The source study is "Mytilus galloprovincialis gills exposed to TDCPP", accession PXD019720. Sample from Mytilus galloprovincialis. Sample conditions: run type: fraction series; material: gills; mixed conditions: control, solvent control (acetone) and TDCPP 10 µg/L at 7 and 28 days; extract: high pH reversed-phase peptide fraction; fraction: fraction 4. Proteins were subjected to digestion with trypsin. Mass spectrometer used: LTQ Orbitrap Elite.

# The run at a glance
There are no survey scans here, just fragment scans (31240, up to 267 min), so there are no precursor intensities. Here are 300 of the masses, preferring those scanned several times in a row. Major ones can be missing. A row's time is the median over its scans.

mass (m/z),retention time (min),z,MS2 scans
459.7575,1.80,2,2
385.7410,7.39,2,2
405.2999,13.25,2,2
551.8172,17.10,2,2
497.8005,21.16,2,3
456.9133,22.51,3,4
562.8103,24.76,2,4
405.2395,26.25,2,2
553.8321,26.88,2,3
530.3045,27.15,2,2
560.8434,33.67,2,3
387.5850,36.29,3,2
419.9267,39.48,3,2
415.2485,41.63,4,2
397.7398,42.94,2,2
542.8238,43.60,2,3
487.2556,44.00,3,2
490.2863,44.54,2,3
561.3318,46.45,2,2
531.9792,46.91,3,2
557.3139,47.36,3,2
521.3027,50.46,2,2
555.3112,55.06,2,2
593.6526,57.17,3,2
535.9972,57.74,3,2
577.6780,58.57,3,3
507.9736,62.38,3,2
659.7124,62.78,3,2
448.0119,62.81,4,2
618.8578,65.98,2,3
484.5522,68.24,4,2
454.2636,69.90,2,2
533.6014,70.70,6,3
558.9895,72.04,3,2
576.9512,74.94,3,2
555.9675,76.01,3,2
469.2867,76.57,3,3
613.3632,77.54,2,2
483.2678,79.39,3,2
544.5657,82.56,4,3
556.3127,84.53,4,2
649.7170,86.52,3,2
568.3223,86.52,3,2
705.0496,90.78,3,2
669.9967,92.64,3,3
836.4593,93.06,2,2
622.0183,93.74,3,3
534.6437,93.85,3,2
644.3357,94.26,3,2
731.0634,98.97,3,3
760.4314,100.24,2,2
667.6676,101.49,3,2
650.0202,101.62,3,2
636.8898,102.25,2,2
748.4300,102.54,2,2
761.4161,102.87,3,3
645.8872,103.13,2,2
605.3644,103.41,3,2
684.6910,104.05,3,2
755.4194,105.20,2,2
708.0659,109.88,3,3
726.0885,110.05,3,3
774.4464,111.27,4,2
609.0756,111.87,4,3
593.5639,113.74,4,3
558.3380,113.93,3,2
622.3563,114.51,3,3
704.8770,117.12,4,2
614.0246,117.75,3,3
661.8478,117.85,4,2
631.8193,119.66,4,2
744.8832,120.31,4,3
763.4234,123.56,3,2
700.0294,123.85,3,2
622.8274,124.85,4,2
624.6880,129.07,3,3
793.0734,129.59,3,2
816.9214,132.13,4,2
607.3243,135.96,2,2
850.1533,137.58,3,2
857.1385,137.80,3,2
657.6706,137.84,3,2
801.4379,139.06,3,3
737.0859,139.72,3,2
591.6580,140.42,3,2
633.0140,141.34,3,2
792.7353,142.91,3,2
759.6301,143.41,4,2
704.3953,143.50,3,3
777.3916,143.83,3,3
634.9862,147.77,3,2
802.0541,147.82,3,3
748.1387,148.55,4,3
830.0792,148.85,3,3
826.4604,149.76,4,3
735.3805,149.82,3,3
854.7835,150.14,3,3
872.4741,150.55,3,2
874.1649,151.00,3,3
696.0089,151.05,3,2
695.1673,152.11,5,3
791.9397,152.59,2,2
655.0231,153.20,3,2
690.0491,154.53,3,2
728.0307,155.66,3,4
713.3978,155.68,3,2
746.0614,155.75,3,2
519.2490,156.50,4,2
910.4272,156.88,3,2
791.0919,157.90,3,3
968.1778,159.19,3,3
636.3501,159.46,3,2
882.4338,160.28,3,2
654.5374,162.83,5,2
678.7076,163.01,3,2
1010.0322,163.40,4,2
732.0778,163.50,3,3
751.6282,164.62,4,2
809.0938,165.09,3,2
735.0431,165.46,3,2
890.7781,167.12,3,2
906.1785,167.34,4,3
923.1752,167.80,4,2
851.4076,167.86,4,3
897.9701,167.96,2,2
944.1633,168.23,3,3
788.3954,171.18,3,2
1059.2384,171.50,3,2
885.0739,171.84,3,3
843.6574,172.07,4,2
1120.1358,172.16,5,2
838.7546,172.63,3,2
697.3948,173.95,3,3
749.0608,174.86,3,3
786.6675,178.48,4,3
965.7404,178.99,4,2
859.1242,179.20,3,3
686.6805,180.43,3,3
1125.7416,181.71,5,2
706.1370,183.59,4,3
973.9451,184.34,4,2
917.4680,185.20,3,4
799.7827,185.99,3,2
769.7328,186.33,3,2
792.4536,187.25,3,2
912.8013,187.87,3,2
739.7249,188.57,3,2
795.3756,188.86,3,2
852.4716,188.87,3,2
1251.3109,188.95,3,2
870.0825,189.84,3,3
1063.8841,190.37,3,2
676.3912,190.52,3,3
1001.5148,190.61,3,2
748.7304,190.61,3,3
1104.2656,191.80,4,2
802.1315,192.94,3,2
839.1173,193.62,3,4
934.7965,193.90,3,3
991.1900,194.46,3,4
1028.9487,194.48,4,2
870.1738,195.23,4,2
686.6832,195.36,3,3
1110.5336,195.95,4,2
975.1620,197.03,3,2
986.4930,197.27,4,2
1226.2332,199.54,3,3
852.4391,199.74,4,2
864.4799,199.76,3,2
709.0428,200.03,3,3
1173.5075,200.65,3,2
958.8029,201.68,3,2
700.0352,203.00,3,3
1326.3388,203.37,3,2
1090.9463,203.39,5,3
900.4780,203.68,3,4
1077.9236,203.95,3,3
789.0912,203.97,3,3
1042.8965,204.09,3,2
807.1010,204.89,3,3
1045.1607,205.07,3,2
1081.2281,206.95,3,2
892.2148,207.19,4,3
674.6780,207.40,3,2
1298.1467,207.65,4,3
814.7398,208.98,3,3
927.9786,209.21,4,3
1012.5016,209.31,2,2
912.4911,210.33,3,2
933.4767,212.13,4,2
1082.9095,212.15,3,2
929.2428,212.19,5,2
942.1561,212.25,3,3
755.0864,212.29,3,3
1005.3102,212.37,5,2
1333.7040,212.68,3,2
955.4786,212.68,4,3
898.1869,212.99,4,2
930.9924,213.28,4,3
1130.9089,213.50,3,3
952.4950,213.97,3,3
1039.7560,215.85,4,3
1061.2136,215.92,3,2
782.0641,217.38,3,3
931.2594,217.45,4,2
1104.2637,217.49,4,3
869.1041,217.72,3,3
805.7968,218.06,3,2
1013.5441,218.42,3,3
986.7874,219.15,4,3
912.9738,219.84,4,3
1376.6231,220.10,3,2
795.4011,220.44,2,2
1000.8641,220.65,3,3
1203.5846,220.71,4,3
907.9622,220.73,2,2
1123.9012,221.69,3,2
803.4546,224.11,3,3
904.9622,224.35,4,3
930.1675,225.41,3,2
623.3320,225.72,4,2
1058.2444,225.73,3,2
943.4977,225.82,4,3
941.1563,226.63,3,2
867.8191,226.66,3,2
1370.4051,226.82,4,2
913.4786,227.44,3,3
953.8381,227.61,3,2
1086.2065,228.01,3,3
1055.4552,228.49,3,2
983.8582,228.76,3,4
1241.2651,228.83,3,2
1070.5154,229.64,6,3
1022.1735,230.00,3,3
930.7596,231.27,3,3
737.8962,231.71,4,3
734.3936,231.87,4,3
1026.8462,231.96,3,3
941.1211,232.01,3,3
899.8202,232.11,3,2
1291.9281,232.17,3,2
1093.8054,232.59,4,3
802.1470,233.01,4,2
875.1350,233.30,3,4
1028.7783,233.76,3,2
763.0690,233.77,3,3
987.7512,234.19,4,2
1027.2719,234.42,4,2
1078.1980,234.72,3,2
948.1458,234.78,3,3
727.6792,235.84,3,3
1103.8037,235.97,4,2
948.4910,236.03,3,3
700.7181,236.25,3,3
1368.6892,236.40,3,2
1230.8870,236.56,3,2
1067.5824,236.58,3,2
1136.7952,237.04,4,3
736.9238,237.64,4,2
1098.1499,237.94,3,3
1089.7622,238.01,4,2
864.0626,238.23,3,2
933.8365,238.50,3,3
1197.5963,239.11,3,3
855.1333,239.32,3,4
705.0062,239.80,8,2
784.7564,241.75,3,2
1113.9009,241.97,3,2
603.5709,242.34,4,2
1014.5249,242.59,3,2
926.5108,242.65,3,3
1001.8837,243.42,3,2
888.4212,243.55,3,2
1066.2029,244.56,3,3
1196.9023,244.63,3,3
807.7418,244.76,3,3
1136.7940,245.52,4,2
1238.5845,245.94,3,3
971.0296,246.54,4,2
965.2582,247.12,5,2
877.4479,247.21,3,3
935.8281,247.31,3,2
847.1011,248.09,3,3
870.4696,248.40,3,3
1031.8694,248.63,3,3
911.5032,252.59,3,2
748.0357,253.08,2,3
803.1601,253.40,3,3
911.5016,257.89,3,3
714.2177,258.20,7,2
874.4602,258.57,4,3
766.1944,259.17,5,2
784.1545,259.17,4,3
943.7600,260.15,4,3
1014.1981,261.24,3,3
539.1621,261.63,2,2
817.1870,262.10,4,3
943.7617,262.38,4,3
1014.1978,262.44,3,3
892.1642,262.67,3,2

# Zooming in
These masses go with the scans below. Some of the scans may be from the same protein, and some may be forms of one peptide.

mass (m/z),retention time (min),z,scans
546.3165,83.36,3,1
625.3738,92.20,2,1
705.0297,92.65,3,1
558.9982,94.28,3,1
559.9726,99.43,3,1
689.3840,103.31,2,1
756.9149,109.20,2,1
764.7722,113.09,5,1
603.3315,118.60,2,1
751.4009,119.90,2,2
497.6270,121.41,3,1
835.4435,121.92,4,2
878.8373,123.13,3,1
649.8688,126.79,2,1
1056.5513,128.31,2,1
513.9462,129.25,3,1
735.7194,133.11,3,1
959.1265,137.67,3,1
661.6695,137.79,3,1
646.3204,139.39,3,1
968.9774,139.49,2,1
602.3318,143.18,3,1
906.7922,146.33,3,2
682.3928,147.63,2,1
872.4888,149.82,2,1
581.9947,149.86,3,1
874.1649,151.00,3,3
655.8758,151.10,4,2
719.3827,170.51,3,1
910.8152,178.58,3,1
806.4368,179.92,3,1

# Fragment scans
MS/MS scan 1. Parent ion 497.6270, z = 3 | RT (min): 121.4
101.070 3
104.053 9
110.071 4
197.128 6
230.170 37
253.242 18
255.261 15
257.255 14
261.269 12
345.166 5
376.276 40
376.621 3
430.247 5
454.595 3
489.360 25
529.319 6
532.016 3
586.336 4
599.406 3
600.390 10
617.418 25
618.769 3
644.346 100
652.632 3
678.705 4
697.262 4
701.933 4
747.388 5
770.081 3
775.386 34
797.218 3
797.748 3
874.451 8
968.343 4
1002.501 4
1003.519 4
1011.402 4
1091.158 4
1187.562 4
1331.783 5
First choice: (tmt)-AEVDMVQIK(tmt)
Est. probability: 99%
Peaks accounted for:
| m/z | ion |
|---|---|
| 376.276 | y1 |
| 489.360 | y2 |
| 617.418 | y3 |
| 430.247 | b2 |
| 529.319 | b3 |
| 644.346 | b4 |
| 775.386 | b5 |
| 874.451 | b6 |
| 599.406 | y3-H2O |
| 600.390 | y3-NH3 |
| 747.388 | a5 |
| 101.070 | immonium Q |
| 104.053 | immonium M |
| 230.170 | tag ion |

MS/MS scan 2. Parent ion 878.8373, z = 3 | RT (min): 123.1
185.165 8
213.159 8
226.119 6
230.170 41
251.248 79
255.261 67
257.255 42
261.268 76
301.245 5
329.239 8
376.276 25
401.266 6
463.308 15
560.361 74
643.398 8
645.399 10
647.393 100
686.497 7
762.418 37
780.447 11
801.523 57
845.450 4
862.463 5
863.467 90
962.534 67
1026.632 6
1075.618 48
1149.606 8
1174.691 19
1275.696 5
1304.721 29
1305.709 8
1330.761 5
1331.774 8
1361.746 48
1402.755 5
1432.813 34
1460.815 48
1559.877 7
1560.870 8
First choice: (tmt)-VK(tmt)DPQYDGVVIVTDSPSK(tmt)
Est. probability: 99%
Peaks accounted for:
| m/z | ion |
|---|---|
| 376.276 | y1 |
| 463.308 | y2 |
| 560.361 | y3 |
| 647.393 | y4 |
| 762.418 | y5 |
| 863.467 | y6 |
| 962.534 | y7 |
| 1075.618 | y8 |
| 1174.691 | y9 |
| 329.239 | b1 |
| 686.497 | b2 |
| 801.523 | b3 |
| 401.266 | b3++ |
| 1026.632 | b5 |
| 1304.721 | b7 |
| 1361.746 | b8 |
| 1460.815 | b9 |
| 1559.877 | b10 |
| 780.447 | b10++ |
| 845.450 | y6-H2O |
| 301.245 | a1 |
| 1432.813 | a9 |
| 185.165 | internal-VI-CO |
| 213.159 | internal-VI |
| 226.119 | internal-PQ |
| 230.170 | tag ion |
| 1560.870 | b10 iso1 |

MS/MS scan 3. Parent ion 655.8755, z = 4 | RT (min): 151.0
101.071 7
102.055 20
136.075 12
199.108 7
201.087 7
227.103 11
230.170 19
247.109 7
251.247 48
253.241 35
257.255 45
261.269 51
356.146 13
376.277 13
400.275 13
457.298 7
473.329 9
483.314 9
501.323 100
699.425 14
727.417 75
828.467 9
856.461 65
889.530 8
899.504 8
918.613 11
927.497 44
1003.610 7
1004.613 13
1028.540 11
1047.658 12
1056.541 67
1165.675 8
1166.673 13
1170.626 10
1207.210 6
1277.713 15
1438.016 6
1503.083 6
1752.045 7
First choice: (tmt)-GLTPEEAELQYLENAK(tmt)K(tmt)
Est. probability: 99%
Peaks accounted for:
| m/z | ion |
|---|---|
| 376.277 | y1 |
| 918.613 | y4 |
| 1047.658 | y5 |
| 400.275 | b2 |
| 501.323 | b3 |
| 727.417 | b5 |
| 856.461 | b6 |
| 927.497 | b7 |
| 1056.541 | b8 |
| 483.314 | b3-H2O |
| 473.329 | a3 |
| 699.425 | a5 |
| 828.467 | a6 |
| 899.504 | a7 |
| 1028.540 | a8 |
| 199.108 | internal-TP |
| 201.087 | internal-EA |
| 227.103 | internal-PE |
| 356.146 | internal-PEE |
| 101.071 | immonium Q |
| 102.055 | immonium E |
| 136.075 | immonium Y |
| 230.170 | tag ion |

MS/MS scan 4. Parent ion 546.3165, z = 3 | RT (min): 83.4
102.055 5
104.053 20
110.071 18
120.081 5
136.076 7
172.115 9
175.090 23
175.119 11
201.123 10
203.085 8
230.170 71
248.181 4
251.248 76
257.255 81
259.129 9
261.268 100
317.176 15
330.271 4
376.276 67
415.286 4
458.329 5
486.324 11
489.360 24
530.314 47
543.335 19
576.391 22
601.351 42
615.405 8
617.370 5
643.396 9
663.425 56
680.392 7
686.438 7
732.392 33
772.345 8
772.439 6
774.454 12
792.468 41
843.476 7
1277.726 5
First choice: MAGK(tmt)DIESSIK(tmt)
Est. probability: 99%
Peaks accounted for:
| m/z | ion |
|---|---|
| 376.276 | y1 |
| 489.360 | y2 |
| 576.391 | y3 |
| 663.425 | y4 |
| 792.468 | y5 |
| 203.085 | b2 |
| 617.370 | b4 |
| 732.392 | b5 |
| 774.454 | y5-H2O |
| 175.090 | a2 |
| 486.324 | internal-AGK(tmt) |
| 530.314 | internal-GK(tmt)D |
| 601.351 | internal-AGK(tmt)D |
| 643.396 | internal-GK(tmt)DI |
| 102.055 | immonium E |
| 104.053 | immonium M |
| 230.170 | tag ion |

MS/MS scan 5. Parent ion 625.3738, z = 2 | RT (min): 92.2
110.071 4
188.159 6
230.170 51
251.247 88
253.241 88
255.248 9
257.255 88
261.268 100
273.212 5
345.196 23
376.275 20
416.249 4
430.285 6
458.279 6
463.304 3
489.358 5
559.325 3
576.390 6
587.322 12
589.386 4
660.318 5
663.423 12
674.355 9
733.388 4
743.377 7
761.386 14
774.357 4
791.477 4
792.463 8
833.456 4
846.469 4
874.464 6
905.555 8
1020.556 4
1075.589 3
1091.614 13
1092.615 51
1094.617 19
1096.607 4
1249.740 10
Against scan 4, this peptide measures about 387.19 Da lighter. Recurring here: that scan's y1, y2, y3, y4 and y5. Moved by the same mass: scan 4's b5 to 345.196 (b1 here).
First choice: (tmt)-DIESSIK(tmt)
Est. probability: 98%
Peaks accounted for:
| m/z | ion |
|---|---|
| 376.275 | y1 |
| 489.358 | y2 |
| 576.390 | y3 |
| 663.423 | y4 |
| 792.463 | y5 |
| 905.555 | y6 |
| 345.196 | b1 |
| 458.279 | b2 |
| 587.322 | b3 |
| 674.355 | b4 |
| 761.386 | b5 |
| 874.464 | b6 |
| 743.377 | b5-H2O |
| 430.285 | a2 |
| 559.325 | a3 |
| 733.388 | a5 |
| 1249.740 | p |
| 230.170 | tag ion |

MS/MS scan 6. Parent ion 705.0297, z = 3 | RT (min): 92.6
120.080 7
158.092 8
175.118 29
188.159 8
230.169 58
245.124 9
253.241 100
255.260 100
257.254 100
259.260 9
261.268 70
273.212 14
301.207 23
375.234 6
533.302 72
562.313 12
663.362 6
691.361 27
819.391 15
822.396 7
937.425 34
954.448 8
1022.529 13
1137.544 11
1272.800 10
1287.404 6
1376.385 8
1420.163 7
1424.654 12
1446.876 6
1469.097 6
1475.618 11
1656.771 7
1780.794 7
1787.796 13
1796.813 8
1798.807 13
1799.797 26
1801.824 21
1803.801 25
First choice: (tmt)-AFNEMDK(tmt)NGDGTLSR
Est. probability: 99%
Peaks accounted for:
| m/z | ion |
|---|---|
| 175.118 | y1 |
| 375.234 | y3 |
| 533.302 | y5 |
| 819.391 | y8 |
| 301.207 | b1 |
| 562.313 | b3 |
| 691.361 | b4 |
| 822.396 | b5 |
| 937.425 | b6 |
| 158.092 | y1-NH3 |
| 245.124 | y2-NH3 |
| 273.212 | a1 |
| 663.362 | a4 |
| 120.080 | immonium F |
| 230.169 | tag ion |

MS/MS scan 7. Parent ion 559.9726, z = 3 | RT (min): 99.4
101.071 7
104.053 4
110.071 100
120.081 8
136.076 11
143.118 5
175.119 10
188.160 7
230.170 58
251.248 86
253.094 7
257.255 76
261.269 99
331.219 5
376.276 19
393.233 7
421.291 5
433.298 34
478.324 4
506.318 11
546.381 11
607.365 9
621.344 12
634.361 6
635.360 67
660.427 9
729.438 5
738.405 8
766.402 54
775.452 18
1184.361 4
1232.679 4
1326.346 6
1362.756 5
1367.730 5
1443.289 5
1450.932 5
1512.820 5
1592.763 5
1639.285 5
First choice: (tmt)-YLEMHDNIGK(tmt)
Est. probability: 99%
Peaks accounted for:
| m/z | ion |
|---|---|
| 376.276 | y1 |
| 433.298 | y2 |
| 546.381 | y3 |
| 660.427 | y4 |
| 775.452 | y5 |
| 393.233 | b1 |
| 506.318 | b2 |
| 635.360 | b3 |
| 766.402 | b4 |
| 478.324 | a2 |
| 607.365 | a3 |
| 738.405 | a4 |
| 253.094 | internal-HD |
| 104.053 | immonium M |
| 110.071 | immonium H |
| 136.076 | immonium Y |
| 230.170 | tag ion |

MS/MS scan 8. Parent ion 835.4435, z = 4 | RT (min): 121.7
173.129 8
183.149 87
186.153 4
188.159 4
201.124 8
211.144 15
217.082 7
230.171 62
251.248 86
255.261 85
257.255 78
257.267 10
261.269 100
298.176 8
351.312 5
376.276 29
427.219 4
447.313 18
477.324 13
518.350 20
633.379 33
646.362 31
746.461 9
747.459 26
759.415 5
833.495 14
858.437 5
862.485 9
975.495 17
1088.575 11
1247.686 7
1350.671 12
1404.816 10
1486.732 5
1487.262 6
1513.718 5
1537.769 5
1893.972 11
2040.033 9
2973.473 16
First choice: PISESEANK(tmt)IFDVC(cam)DANK(tmt)DGNVTK(tmt)
Est. probability: 90%
Peaks accounted for:
| m/z | ion |
|---|---|
| 376.276 | y1 |
| 477.324 | y2 |
| 747.459 | y5 |
| 862.485 | y6 |
| 1404.816 | y9 |
| 1893.972 | y13 |
| 211.144 | b2 |
| 298.176 | b3 |
| 427.219 | b4 |
| 1247.686 | y16-NH3++ |
| 183.149 | a2 |
| 230.171 | tag ion |

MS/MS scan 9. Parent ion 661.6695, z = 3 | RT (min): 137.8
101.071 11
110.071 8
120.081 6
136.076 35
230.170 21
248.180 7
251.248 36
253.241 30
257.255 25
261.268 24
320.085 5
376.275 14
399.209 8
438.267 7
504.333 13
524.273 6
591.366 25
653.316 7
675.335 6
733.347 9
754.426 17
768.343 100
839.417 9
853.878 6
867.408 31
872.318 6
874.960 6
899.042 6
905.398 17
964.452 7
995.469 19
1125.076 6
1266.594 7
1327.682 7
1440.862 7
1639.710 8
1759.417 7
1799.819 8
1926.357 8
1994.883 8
First choice: (tmt)-MYEDVQAYYSQK(tmt)
Est. probability: 99%
Peaks accounted for:
| m/z | ion |
|---|---|
| 376.275 | y1 |
| 504.333 | y2 |
| 591.366 | y3 |
| 754.426 | y4 |
| 524.273 | b2 |
| 653.316 | b3 |
| 768.343 | b4 |
| 867.408 | b5 |
| 995.469 | b6 |
| 839.417 | a5 |
| 101.071 | immonium Q |
| 136.076 | immonium Y |
| 230.170 | tag ion |

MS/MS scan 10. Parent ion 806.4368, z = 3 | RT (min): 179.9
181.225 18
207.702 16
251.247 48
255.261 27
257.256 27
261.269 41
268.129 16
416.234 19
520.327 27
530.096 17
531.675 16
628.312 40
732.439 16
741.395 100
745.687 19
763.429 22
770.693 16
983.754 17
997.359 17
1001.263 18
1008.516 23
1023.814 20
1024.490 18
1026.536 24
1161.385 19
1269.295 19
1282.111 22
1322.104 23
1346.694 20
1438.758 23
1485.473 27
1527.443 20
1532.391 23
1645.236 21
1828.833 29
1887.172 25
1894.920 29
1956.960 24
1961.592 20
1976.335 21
First choice: (tmt)-ADPDLPSTVTVLDTGWGSK(tmt)
Est. probability: 90%
Peaks accounted for:
| m/z | ion |
|---|---|
| 520.327 | y3 |
| 763.429 | y5 |
| 416.234 | b2 |
| 628.312 | b4 |
| 741.395 | b5 |
| 1026.536 | b8 |
| 1008.516 | b8-H2O |

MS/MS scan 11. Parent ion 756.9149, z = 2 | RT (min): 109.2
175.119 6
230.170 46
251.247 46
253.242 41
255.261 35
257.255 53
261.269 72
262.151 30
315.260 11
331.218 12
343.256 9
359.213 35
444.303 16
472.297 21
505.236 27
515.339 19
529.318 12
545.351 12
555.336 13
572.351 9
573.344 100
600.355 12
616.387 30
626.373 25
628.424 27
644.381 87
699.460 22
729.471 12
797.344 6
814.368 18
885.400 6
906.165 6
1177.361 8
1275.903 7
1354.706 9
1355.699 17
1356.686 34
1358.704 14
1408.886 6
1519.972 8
First choice: (tmt)-ITALAPPDGADSR
Est. probability: 99%
Peaks accounted for:
| m/z | ion |
|---|---|
| 175.119 | y1 |
| 262.151 | y2 |
| 505.236 | y5 |
| 814.368 | y8 |
| 885.400 | y9 |
| 343.256 | b1 |
| 444.303 | b2 |
| 515.339 | b3 |
| 628.424 | b4 |
| 699.460 | b5 |
| 797.344 | y8-NH3 |
| 315.260 | a1 |
| 230.170 | tag ion |

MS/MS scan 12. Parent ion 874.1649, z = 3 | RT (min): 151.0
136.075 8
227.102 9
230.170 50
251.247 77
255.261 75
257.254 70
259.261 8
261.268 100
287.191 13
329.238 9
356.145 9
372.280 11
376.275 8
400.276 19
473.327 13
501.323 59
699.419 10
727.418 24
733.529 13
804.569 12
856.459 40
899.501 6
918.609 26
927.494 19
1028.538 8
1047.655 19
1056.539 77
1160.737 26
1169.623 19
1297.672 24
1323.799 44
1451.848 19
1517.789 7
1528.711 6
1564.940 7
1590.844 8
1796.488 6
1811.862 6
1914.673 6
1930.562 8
Same neutral mass as scan 3, at another charge and at about the same time. Recurring here: scan 3's b3, b5, b6, b7, b8, y1, y4 and y5.
First choice: (tmt)-GLTPEEAELQYLENAK(tmt)K(tmt)
Est. probability: 99%
Peaks accounted for:
| m/z | ion |
|---|---|
| 376.275 | y1 |
| 733.529 | y2 |
| 804.569 | y3 |
| 918.609 | y4 |
| 1047.655 | y5 |
| 1160.737 | y6 |
| 1323.799 | y7 |
| 1451.848 | y8 |
| 1564.940 | y9 |
| 287.191 | b1 |
| 400.276 | b2 |
| 501.323 | b3 |
| 727.418 | b5 |
| 856.459 | b6 |
| 927.494 | b7 |
| 1056.539 | b8 |
| 1169.623 | b9 |
| 1297.672 | b10 |
| 372.280 | a2 |
| 473.327 | a3 |
| 699.419 | a5 |
| 899.501 | a7 |
| 1028.538 | a8 |
| 227.102 | internal-PE |
| 356.145 | internal-PEE |
| 136.075 | immonium Y |
| 230.170 | tag ion |

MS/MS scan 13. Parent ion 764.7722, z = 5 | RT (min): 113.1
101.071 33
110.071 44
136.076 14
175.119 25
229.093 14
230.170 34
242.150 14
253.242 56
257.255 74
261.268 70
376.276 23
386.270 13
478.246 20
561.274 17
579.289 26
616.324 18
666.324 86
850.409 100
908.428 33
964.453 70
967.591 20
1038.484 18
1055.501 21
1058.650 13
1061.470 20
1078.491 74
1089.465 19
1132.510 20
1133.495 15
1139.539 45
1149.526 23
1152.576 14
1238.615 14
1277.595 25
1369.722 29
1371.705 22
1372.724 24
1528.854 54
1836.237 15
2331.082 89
First choice: (tmt)-RDDYEFHTGK(tmt)SEYEDVLQANNSPSTMTAR
Est. probability: 98%
Peaks accounted for:
| m/z | ion |
|---|---|
| 175.119 | y1 |
| 478.246 | y4 |
| 579.289 | y5 |
| 666.324 | y6 |
| 850.409 | y8 |
| 964.453 | y9 |
| 1078.491 | y10 |
| 1149.526 | y11 |
| 1277.595 | y12 |
| 386.270 | b1 |
| 616.324 | b3 |
| 908.428 | b5 |
| 1055.501 | b6 |
| 2331.082 | b15 |
| 561.274 | y5-H2O |
| 1061.470 | y10-NH3 |
| 1132.510 | y11-NH3 |
| 242.150 | b2-H2O++ |
| 1038.484 | b6-NH3 |
| 229.093 | internal-NN |
| 101.071 | immonium Q |
| 110.071 | immonium H |
| 136.076 | immonium Y |
| 230.170 | tag ion |

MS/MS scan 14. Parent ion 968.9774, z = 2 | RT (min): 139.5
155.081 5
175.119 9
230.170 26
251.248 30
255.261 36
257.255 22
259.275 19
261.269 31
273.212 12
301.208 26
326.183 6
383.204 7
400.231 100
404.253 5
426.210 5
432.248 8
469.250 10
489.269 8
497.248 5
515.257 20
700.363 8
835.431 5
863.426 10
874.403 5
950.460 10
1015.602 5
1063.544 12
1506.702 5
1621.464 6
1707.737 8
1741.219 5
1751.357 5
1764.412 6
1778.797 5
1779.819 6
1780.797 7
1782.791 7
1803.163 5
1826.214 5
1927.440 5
First choice: (tmt)-AMGPNYSIIMDN(deam)GPAR
Est. probability: 90%
Peaks accounted for:
| m/z | ion |
|---|---|
| 175.119 | y1 |
| 400.231 | y4 |
| 515.257 | y5 |
| 874.403 | y8 |
| 301.208 | b1 |
| 432.248 | b2 |
| 489.269 | b3 |
| 700.363 | b5 |
| 863.426 | b6 |
| 950.460 | b7 |
| 1063.544 | b8 |
| 326.183 | y3-NH3 |
| 383.204 | y4-NH3 |
| 273.212 | a1 |
| 404.253 | a2 |
| 835.431 | a6 |
| 155.081 | internal-GP |
| 230.170 | tag ion |

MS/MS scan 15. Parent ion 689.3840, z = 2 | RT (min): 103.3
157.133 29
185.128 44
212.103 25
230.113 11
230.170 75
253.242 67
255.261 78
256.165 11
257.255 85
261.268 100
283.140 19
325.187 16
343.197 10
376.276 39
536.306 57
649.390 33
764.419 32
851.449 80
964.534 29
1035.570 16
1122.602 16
First choice: IAASALSDIC(cam)K(tmt)
Est. probability: 99%
Peaks accounted for:
| m/z | ion |
|---|---|
| 376.276 | y1 |
| 536.306 | y2 |
| 649.390 | y3 |
| 764.419 | y4 |
| 851.449 | y5 |
| 964.534 | y6 |
| 1035.570 | y7 |
| 1122.602 | y8 |
| 185.128 | b2 |
| 256.165 | b3 |
| 343.197 | b4 |
| 325.187 | b4-H2O |
| 157.133 | a2 |
| 212.103 | internal-AAS-H2O |
| 230.113 | internal-AAS |
| 230.170 | tag ion |

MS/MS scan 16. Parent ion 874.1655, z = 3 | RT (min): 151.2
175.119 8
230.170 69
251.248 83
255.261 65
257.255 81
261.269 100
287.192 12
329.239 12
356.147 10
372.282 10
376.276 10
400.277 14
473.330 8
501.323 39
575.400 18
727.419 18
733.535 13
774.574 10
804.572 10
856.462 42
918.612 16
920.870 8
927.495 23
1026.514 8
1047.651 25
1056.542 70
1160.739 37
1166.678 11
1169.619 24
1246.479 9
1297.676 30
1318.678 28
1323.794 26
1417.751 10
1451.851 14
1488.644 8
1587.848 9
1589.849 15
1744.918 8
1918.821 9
The same neutral mass as scan 3, in a different charge state and at about the same time. Recurring here: scan 3's b3, b5, b6, b7, b8, y1, y4 and y5.
First choice: (tmt)-GLTPEEAELQYLENAK(tmt)K(tmt)
Est. probability: 99%
Peaks accounted for:
| m/z | ion |
|---|---|
| 376.276 | y1 |
| 733.535 | y2 |
| 804.572 | y3 |
| 918.612 | y4 |
| 1047.651 | y5 |
| 1160.739 | y6 |
| 1323.794 | y7 |
| 1451.851 | y8 |
| 287.192 | b1 |
| 400.277 | b2 |
| 501.323 | b3 |
| 727.419 | b5 |
| 856.462 | b6 |
| 927.495 | b7 |
| 1056.542 | b8 |
| 1169.619 | b9 |
| 1297.676 | b10 |
| 372.282 | a2 |
| 473.330 | a3 |
| 356.147 | internal-PEE |
| 230.170 | tag ion |

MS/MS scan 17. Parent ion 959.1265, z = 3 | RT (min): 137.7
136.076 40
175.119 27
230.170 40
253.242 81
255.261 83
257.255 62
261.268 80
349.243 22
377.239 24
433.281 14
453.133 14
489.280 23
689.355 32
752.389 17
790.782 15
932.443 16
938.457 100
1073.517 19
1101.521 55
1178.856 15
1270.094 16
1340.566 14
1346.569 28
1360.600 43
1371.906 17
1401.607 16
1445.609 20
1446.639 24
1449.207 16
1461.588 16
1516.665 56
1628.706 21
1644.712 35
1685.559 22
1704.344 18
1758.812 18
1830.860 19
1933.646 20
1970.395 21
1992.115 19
First choice: (tmt)-FFNNGEYIQAVC(cam)DRNEAENISR
Est. probability: 90%
Peaks accounted for:
| m/z | ion |
|---|---|
| 175.119 | y1 |
| 489.280 | y4 |
| 689.355 | y6 |
| 932.443 | y8 |
| 377.239 | b1 |
| 752.389 | b4 |
| 938.457 | b6 |
| 1101.521 | b7 |
| 1346.569 | y11-NH3 |
| 349.243 | a1 |
| 136.076 | immonium Y |
| 230.170 | tag ion |

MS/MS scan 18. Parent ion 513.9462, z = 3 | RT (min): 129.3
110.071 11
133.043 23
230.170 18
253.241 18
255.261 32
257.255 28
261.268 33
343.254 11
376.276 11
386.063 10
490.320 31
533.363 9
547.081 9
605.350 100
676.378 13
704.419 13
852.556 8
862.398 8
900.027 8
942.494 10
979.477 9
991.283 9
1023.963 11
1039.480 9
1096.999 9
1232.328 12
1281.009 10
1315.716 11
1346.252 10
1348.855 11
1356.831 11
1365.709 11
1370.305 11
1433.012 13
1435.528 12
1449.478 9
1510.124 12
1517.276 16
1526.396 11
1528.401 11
First choice: (tmt)-IFDVC(cam)DANK(tmt)
Est. probability: 99%
Peaks accounted for:
| m/z | ion |
|---|---|
| 376.276 | y1 |
| 676.378 | y4 |
| 343.254 | b1 |
| 490.320 | b2 |
| 605.350 | b3 |
| 704.419 | b4 |
| 979.477 | b6 |
| 133.043 | immonium C(cam) |
| 230.170 | tag ion |

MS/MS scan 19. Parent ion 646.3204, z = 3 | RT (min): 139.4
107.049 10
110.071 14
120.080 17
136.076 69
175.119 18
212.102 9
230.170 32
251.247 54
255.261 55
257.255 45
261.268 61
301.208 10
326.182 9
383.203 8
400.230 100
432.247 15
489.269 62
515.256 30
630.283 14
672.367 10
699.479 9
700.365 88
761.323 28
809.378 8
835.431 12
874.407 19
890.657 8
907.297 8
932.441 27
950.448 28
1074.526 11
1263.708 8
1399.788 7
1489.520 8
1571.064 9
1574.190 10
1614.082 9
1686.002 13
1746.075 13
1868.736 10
The same neutral mass as scan 14, in a different charge state and at about the same time. Shared peaks include scan 14's b1, b2, b3, b5, y1, y4, y5 and y8.
First choice: (tmt)-AMGPNYSIIMDN(deam)GPAR
Est. probability: 99%
Peaks accounted for:
| m/z | ion |
|---|---|
| 175.119 | y1 |
| 400.230 | y4 |
| 515.256 | y5 |
| 630.283 | y6 |
| 761.323 | y7 |
| 874.407 | y8 |
| 1074.526 | y10 |
| 301.208 | b1 |
| 432.247 | b2 |
| 489.269 | b3 |
| 700.365 | b5 |
| 326.182 | y3-NH3 |
| 383.203 | y4-NH3 |
| 932.441 | b7-H2O |
| 672.367 | a5 |
| 212.102 | internal-PN |
| 136.076 | immonium Y |
| 230.170 | tag ion |

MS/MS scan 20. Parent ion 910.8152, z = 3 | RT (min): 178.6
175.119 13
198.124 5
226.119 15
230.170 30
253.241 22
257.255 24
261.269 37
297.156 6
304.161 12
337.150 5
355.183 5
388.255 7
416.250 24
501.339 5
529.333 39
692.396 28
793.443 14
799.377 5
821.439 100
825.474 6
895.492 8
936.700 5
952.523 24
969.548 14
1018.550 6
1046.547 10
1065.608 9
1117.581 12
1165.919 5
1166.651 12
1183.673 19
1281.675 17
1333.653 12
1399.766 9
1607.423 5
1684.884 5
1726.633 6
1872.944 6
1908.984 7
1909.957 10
First choice: (tmt)-WLYEPQATDVDTLGPLIREER
Est. probability: 99%
Peaks accounted for:
| m/z | ion |
|---|---|
| 175.119 | y1 |
| 304.161 | y2 |
| 969.548 | y8 |
| 1183.673 | y10 |
| 1684.884 | y15 |
| 416.250 | b1 |
| 529.333 | b2 |
| 692.396 | b3 |
| 821.439 | b4 |
| 1046.547 | b6 |
| 1117.581 | b7 |
| 1333.653 | b9 |
| 895.492 | y7-NH3 |
| 952.523 | y8-NH3 |
| 1065.608 | y9-NH3 |
| 1166.651 | y10-NH3 |
| 1281.675 | y11-NH3 |
| 388.255 | a1 |
| 501.339 | a2 |
| 793.443 | a4 |
| 1018.550 | a6 |
| 198.124 | internal-PQ-CO |
| 226.119 | internal-PQ |
| 297.156 | internal-PQA |
| 230.170 | tag ion |

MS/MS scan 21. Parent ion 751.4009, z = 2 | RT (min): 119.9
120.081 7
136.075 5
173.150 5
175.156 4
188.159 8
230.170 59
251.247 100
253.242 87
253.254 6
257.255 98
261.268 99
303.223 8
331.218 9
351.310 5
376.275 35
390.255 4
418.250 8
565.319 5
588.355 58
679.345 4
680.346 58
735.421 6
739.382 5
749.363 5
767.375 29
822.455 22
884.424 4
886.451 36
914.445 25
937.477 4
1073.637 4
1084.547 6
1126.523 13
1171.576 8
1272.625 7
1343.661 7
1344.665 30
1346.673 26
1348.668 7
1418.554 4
First choice: (tmt)-TSFDSFPDK(tmt)
Est. probability: 99%
Peaks accounted for:
| m/z | ion |
|---|---|
| 376.275 | y1 |
| 588.355 | y3 |
| 735.421 | y4 |
| 822.455 | y5 |
| 937.477 | y6 |
| 1084.547 | y7 |
| 1171.576 | y8 |
| 331.218 | b1 |
| 418.250 | b2 |
| 565.319 | b3 |
| 680.346 | b4 |
| 767.375 | b5 |
| 914.445 | b6 |
| 1126.523 | b8 |
| 749.363 | b5-H2O |
| 303.223 | a1 |
| 390.255 | a2 |
| 739.382 | a5 |
| 886.451 | a6 |
| 120.081 | immonium F |
| 230.170 | tag ion |

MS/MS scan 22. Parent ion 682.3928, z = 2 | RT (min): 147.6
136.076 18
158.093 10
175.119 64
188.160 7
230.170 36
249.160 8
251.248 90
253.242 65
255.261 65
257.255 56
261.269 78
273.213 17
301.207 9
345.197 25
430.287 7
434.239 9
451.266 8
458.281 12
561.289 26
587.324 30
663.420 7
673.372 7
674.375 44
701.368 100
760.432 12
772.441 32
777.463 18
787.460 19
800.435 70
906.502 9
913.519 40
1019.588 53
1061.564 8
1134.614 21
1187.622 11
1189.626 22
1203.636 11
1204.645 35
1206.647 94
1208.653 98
First choice: (tmt)-DLENVIYLR
Est. probability: 99%
Peaks accounted for:
| m/z | ion |
|---|---|
| 175.119 | y1 |
| 451.266 | y3 |
| 663.420 | y5 |
| 777.463 | y6 |
| 906.502 | y7 |
| 1019.588 | y8 |
| 345.197 | b1 |
| 458.281 | b2 |
| 587.324 | b3 |
| 701.368 | b4 |
| 800.435 | b5 |
| 913.519 | b6 |
| 158.093 | y1-NH3 |
| 434.239 | y3-NH3 |
| 760.432 | y6-NH3 |
| 430.287 | a2 |
| 673.372 | a4 |
| 772.441 | a5 |
| 136.076 | immonium Y |
| 230.170 | tag ion |

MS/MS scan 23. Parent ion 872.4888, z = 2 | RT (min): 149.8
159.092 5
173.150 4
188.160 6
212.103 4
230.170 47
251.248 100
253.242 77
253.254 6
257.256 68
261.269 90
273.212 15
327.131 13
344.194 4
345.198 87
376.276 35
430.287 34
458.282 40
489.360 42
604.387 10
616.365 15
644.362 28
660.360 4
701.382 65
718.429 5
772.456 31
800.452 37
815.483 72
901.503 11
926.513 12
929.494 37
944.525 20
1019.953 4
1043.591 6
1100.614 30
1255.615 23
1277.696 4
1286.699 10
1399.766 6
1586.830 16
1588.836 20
First choice: (tmt)-DIWGVEPNDIK(tmt)
Est. probability: 99%
Peaks accounted for:
| m/z | ion |
|---|---|
| 376.276 | y1 |
| 489.360 | y2 |
| 604.387 | y3 |
| 718.429 | y4 |
| 815.483 | y5 |
| 944.525 | y6 |
| 1043.591 | y7 |
| 1100.614 | y8 |
| 1286.699 | y9 |
| 1399.766 | y10 |
| 345.198 | b1 |
| 458.282 | b2 |
| 644.362 | b3 |
| 701.382 | b4 |
| 800.452 | b5 |
| 929.494 | b6 |
| 1255.615 | b9 |
| 926.513 | y6-H2O |
| 430.287 | a2 |
| 616.365 | a3 |
| 772.456 | a5 |
| 901.503 | a6 |
| 212.103 | internal-PN |
| 327.131 | internal-PND |
| 159.092 | immonium W |
| 230.170 | tag ion |

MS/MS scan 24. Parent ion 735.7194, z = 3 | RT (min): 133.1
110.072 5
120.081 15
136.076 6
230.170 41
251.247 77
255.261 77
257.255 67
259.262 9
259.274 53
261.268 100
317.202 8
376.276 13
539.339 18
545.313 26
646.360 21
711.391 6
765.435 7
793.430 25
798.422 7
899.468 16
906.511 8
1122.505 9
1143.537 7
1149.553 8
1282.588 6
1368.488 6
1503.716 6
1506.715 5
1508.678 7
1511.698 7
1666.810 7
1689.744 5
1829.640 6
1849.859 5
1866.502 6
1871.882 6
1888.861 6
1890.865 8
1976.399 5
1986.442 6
First choice: (tmt)-SLDTFIREDTSGDYK(tmt)
Est. probability: 99%
Peaks accounted for:
| m/z | ion |
|---|---|
| 376.276 | y1 |
| 539.339 | y2 |
| 711.391 | y4 |
| 798.422 | y5 |
| 899.468 | y6 |
| 1143.537 | y8 |
| 317.202 | b1 |
| 545.313 | b3 |
| 646.360 | b4 |
| 793.430 | b5 |
| 906.511 | b6 |
| 1666.810 | b13 |
| 765.435 | a5 |
| 120.081 | immonium F |
| 136.076 | immonium Y |
| 230.170 | tag ion |

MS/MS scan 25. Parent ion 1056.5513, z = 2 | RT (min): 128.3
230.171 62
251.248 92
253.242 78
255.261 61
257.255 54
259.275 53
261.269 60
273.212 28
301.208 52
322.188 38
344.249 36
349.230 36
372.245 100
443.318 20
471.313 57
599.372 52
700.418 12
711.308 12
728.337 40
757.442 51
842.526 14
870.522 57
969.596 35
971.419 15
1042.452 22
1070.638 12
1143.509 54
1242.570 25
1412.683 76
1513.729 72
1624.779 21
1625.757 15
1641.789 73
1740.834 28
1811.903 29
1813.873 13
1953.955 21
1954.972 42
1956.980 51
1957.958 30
First choice: (tmt)-AAVQTGLVTANENYEFR
Est. probability: 99%
Peaks accounted for:
| m/z | ion |
|---|---|
| 322.188 | y2 |
| 728.337 | y5 |
| 971.419 | y7 |
| 1042.452 | y8 |
| 1143.509 | y9 |
| 1242.570 | y10 |
| 1412.683 | y12 |
| 1513.729 | y13 |
| 1641.789 | y14 |
| 1811.903 | y16 |
| 301.208 | b1 |
| 372.245 | b2 |
| 471.313 | b3 |
| 599.372 | b4 |
| 700.418 | b5 |
| 757.442 | b6 |
| 870.522 | b7 |
| 969.596 | b8 |
| 1070.638 | b9 |
| 711.308 | y5-NH3 |
| 273.212 | a1 |
| 344.249 | a2 |
| 443.318 | a3 |
| 842.526 | a7 |
| 230.171 | tag ion |

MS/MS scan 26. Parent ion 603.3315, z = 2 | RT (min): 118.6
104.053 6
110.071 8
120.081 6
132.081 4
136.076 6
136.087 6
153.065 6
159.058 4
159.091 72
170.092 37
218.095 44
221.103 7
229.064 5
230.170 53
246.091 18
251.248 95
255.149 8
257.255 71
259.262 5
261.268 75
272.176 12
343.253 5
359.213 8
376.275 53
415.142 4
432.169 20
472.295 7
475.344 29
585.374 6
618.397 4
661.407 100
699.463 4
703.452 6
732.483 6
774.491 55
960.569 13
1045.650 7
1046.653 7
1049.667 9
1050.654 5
First choice: NMWLGEVK(tmt)
Est. probability: 99%
Peaks accounted for:
| m/z | ion |
|---|---|
| 376.275 | y1 |
| 475.344 | y2 |
| 661.407 | y4 |
| 774.491 | y5 |
| 960.569 | y6 |
| 246.091 | b2 |
| 432.169 | b3 |
| 229.064 | b2-NH3 |
| 415.142 | b3-NH3 |
| 218.095 | a2 |
| 104.053 | immonium M |
| 159.091 | immonium W |
| 230.170 | tag ion |

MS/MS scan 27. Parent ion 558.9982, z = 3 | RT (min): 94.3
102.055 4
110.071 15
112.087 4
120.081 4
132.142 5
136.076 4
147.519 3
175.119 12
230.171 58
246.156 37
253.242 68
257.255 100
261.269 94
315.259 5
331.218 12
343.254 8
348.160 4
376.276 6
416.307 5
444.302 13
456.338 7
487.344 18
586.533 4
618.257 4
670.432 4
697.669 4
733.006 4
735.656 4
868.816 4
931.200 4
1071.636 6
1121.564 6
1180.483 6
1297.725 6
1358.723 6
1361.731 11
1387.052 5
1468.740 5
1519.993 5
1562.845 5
First choice: none found

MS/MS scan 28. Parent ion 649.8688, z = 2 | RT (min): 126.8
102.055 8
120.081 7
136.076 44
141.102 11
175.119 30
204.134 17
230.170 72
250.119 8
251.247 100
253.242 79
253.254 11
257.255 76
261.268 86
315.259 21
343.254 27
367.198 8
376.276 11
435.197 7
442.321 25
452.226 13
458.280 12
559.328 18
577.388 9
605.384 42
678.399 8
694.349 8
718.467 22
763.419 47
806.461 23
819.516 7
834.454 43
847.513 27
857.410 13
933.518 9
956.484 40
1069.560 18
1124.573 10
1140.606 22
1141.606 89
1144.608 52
First choice: (tmt)-IVYLENYR
Est. probability: 99%
Peaks accounted for:
| m/z | ion |
|---|---|
| 175.119 | y1 |
| 452.226 | y3 |
| 694.349 | y5 |
| 857.410 | y6 |
| 956.484 | y7 |
| 343.254 | b1 |
| 442.321 | b2 |
| 605.384 | b3 |
| 718.467 | b4 |
| 847.513 | b5 |
| 435.197 | y3-NH3 |
| 315.259 | a1 |
| 577.388 | a3 |
| 819.516 | a5 |
| 102.055 | immonium E |
| 136.076 | immonium Y |
| 230.170 | tag ion |

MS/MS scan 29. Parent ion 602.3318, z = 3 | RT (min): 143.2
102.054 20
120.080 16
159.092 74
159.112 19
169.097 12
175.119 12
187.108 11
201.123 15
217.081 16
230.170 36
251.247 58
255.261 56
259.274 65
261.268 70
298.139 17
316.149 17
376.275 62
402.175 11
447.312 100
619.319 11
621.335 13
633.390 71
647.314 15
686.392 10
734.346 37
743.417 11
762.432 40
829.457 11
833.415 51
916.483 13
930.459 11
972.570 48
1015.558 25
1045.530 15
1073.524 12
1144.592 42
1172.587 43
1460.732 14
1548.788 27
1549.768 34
First choice: VSEVFRDPLEWAK(tmt)
Est. probability: 99%
Peaks accounted for:
| m/z | ion |
|---|---|
| 376.275 | y1 |
| 447.312 | y2 |
| 633.390 | y3 |
| 762.432 | y4 |
| 972.570 | y6 |
| 187.108 | b2 |
| 316.149 | b3 |
| 833.415 | b7 |
| 930.459 | b8 |
| 1172.587 | b10 |
| 169.097 | b2-H2O |
| 298.139 | b3-H2O |
| 159.112 | a2 |
| 1144.592 | a10 |
| 217.081 | internal-SE |
| 102.054 | immonium E |
| 120.080 | immonium F |
| 159.092 | immonium W |
| 230.170 | tag ion |

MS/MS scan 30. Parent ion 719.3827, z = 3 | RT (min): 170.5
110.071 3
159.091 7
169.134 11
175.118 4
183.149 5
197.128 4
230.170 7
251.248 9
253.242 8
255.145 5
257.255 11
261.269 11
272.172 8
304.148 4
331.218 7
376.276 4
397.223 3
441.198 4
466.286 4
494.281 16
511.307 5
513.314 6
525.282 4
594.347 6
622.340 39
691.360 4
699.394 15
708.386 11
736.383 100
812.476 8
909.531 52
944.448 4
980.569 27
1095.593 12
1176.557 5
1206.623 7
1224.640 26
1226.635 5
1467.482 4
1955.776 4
First choice: (tmt)-TYQNPVEDAPLWQLPR
Est. probability: 99%
Peaks accounted for:
| m/z | ion |
|---|---|
| 175.118 | y1 |
| 272.172 | y2 |
| 513.314 | y4 |
| 699.394 | y5 |
| 812.476 | y6 |
| 909.531 | y7 |
| 980.569 | y8 |
| 1095.593 | y9 |
| 1224.640 | y10 |
| 331.218 | b1 |
| 494.281 | b2 |
| 622.340 | b3 |
| 736.383 | b4 |
| 255.145 | y2-NH3 |
| 1206.623 | y10-H2O |
| 466.286 | a2 |
| 594.347 | a3 |
| 708.386 | a4 |
| 169.134 | internal-PV-CO |
| 197.128 | internal-PV |
| 397.223 | internal-PLW |
| 441.198 | internal-PVED |
| 525.282 | internal-PLWQ |
| 159.091 | immonium W |
| 230.170 | tag ion |

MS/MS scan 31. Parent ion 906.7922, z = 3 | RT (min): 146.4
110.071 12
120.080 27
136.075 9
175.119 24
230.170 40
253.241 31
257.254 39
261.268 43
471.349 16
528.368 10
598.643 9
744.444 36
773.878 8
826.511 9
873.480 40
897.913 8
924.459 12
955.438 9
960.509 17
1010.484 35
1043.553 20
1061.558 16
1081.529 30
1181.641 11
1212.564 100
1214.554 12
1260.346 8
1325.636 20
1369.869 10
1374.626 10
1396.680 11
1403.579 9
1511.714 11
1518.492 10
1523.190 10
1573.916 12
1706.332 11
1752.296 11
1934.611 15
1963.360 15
First choice: K(tmt)LGTDESTFNAIMASQSYEQLR
Est. probability: 95%
Peaks accounted for:
| m/z | ion |
|---|---|
| 175.119 | y1 |
| 1010.484 | y8 |
| 1081.529 | y9 |
| 1212.564 | y10 |
| 1325.636 | y11 |
| 1396.680 | y12 |
| 471.349 | b2 |
| 528.368 | b3 |
| 744.444 | b5 |
| 873.480 | b6 |
| 960.509 | b7 |
| 1061.558 | b8 |
| 1043.553 | b8-H2O |
| 120.080 | immonium F |
| 136.075 | immonium Y |
| 230.170 | tag ion |

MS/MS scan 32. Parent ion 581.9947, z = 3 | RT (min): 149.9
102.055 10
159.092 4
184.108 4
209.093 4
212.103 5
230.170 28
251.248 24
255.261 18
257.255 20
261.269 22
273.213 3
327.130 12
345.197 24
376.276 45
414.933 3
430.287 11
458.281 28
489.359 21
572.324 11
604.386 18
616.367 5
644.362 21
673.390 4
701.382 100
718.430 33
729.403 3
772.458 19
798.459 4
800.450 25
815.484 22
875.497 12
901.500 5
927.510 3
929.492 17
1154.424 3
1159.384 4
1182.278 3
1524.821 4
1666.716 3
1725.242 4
Same neutral mass as scan 23, at another charge and at about the same time. Shared peaks include scan 23's b4, b5, b6, y1, y2, y3, y4 and y5.
First choice: (tmt)-DIWGVEPNDIK(tmt)
Est. probability: 99%
Peaks accounted for:
| m/z | ion |
|---|---|
| 376.276 | y1 |
| 489.359 | y2 |
| 604.386 | y3 |
| 718.430 | y4 |
| 815.484 | y5 |
| 345.197 | b1 |
| 458.281 | b2 |
| 644.362 | b3 |
| 701.382 | b4 |
| 800.450 | b5 |
| 929.492 | b6 |
| 798.459 | y5-NH3 |
| 430.287 | a2 |
| 616.367 | a3 |
| 673.390 | a4 |
| 772.458 | a5 |
| 901.500 | a6 |
| 184.108 | internal-PN-CO |
| 212.103 | internal-PN |
| 327.130 | internal-PND |
| 102.055 | immonium E |
| 159.092 | immonium W |
| 230.170 | tag ion |

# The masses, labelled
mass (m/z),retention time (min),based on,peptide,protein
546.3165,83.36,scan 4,MAGK(tmt)DIESSIK(tmt),Annexin (A0A8B6CAA6)
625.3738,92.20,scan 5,(tmt)-DIESSIK(tmt),Annexin (A0A8B6CAA6)
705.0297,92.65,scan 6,(tmt)-AFNEMDK(tmt)NGDGTLSR,Sulfhydryl light chain (A0A8B6FBT9)
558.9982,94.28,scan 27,unknown,-
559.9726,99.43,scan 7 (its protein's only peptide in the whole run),(tmt)-YLEMHDNIGK(tmt),Mitochondrial import inner membrane translocase subunit (A0A8B6CF67) (rests on one peptide)
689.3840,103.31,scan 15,IAASALSDIC(cam)K(tmt),Sperm-associated antigen 6 (A0A8B6GL71)
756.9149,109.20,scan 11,(tmt)-ITALAPPDGADSR,Erythrocyte membrane protein band 4.1 (A0A8B6FT17)
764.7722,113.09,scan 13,(tmt)-RDDYEFHTGK(tmt)SEYEDVLQANNSPSTMTAR,Leucyl aminopeptidase (A0A8B6EFR5)
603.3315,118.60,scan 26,NMWLGEVK(tmt),Aspartate aminotransferase (A0A8B6G9A0)
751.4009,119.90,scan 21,(tmt)-TSFDSFPDK(tmt),"Alpha-1,4 glucan phosphorylase (A0A8B6CW94)"
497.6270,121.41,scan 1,(tmt)-AEVDMVQIK(tmt),Annexin (A0A8B6CAA6)
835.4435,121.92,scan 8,PISESEANK(tmt)IFDVC(cam)DANK(tmt)DGNVTK(tmt),Sulfhydryl light chain (A0A8B6FBT9)
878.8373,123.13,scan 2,(tmt)-VK(tmt)DPQYDGVVIVTDSPSK(tmt),Leucyl aminopeptidase (A0A8B6EFR5)
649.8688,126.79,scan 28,(tmt)-IVYLENYR,"Alpha-1,4 glucan phosphorylase (A0A8B6CW94)"
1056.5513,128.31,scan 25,(tmt)-AAVQTGLVTANENYEFR,Cilia- and flagella-associated protein 77 (A0A8B6FBL6)
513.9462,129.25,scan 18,(tmt)-IFDVC(cam)DANK(tmt),Sulfhydryl light chain (A0A8B6FBT9)
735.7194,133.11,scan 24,(tmt)-SLDTFIREDTSGDYK(tmt),Annexin (A0A8B6CAA6)
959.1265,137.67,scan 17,(tmt)-FFNNGEYIQAVC(cam)DRNEAENISR,"Alpha-1,4 glucan phosphorylase (A0A8B6CW94)"
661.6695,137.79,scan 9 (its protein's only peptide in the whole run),(tmt)-MYEDVQAYYSQK(tmt),Complex III subunit 9 (A0A8B6E2D1) (rests on one peptide)
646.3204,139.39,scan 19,(tmt)-AMGPNYSIIMDN(deam)GPAR,Leucyl aminopeptidase (A0A8B6EFR5)
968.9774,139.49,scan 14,(tmt)-AMGPNYSIIMDN(deam)GPAR,Leucyl aminopeptidase (A0A8B6EFR5)
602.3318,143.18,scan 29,VSEVFRDPLEWAK(tmt),"Alpha-1,4 glucan phosphorylase (A0A8B6CW94)"
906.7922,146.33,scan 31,K(tmt)LGTDESTFNAIMASQSYEQLR,Annexin (A0A8B6CAA6)
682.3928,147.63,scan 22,(tmt)-DLENVIYLR,Dynein regulatory complex subunit 3 (A0A8B6DGN3)
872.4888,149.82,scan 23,(tmt)-DIWGVEPNDIK(tmt),"Alpha-1,4 glucan phosphorylase (A0A8B6CW94)"
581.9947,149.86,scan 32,(tmt)-DIWGVEPNDIK(tmt),"Alpha-1,4 glucan phosphorylase (A0A8B6CW94)"
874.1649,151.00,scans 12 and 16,(tmt)-GLTPEEAELQYLENAK(tmt)K(tmt),Erythrocyte membrane protein band 4.1 (A0A8B6FT17)
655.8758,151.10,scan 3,(tmt)-GLTPEEAELQYLENAK(tmt)K(tmt),Erythrocyte membrane protein band 4.1 (A0A8B6FT17)
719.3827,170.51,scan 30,(tmt)-TYQNPVEDAPLWQLPR,Cilia- and flagella-associated protein 77 (A0A8B6FBL6)
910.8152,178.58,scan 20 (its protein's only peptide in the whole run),(tmt)-WLYEPQATDVDTLGPLIREER,PLAT domain-containing protein (A0A8B6GGR0) (rests on one peptide)
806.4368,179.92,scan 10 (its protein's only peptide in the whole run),(tmt)-ADPDLPSTVTVLDTGWGSK(tmt),TraB domain-containing protein (A0A8B6BZW0) (rests on one peptide)

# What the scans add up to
- Scans 1, 4, 5, 24 and 31: 5 peptides of Annexin (MGAL_10B077544, A0A8B6CAA6). These scans cover residues 353-374, 383-393, 444-452 and 462-476 of its 488 residues.
- Scans 2, 13, 14 and 19: 3 peptides of Leucyl aminopeptidase (MGAL_10B063438, A0A8B6EFR5). These scans cover residues 16-33, 388-403 and 429-457 of its 518 residues.
- Scans 3, 11, 12 and 16: 2 peptides of Erythrocyte membrane protein band 4.1 (MGAL_10B088101, A0A8B6FT17). These scans cover residues 362-378 and 696-708 of its 1012 residues.
- Scans 6, 8 and 18: 3 peptides of Sulfhydryl light chain (MGAL_10B003648, A0A8B6FBT9). These scans cover residues 2-25 and 82-96 of its 137 residues.
- Scans 17, 21, 23, 28, 29 and 32: 5 peptides of Alpha-1,4 glucan phosphorylase (MGAL_10B047227, A0A8B6CW94). These scans cover residues 258-279, 326-334, 644-651, 789-801 and 825-835 of its 855 residues.
- Scans 25 and 30: 2 peptides of Cilia- and flagella-associated protein 77 (MGAL_10B044027, A0A8B6FBL6). These scans cover residues 100-116 and 208-223 of its 269 residues.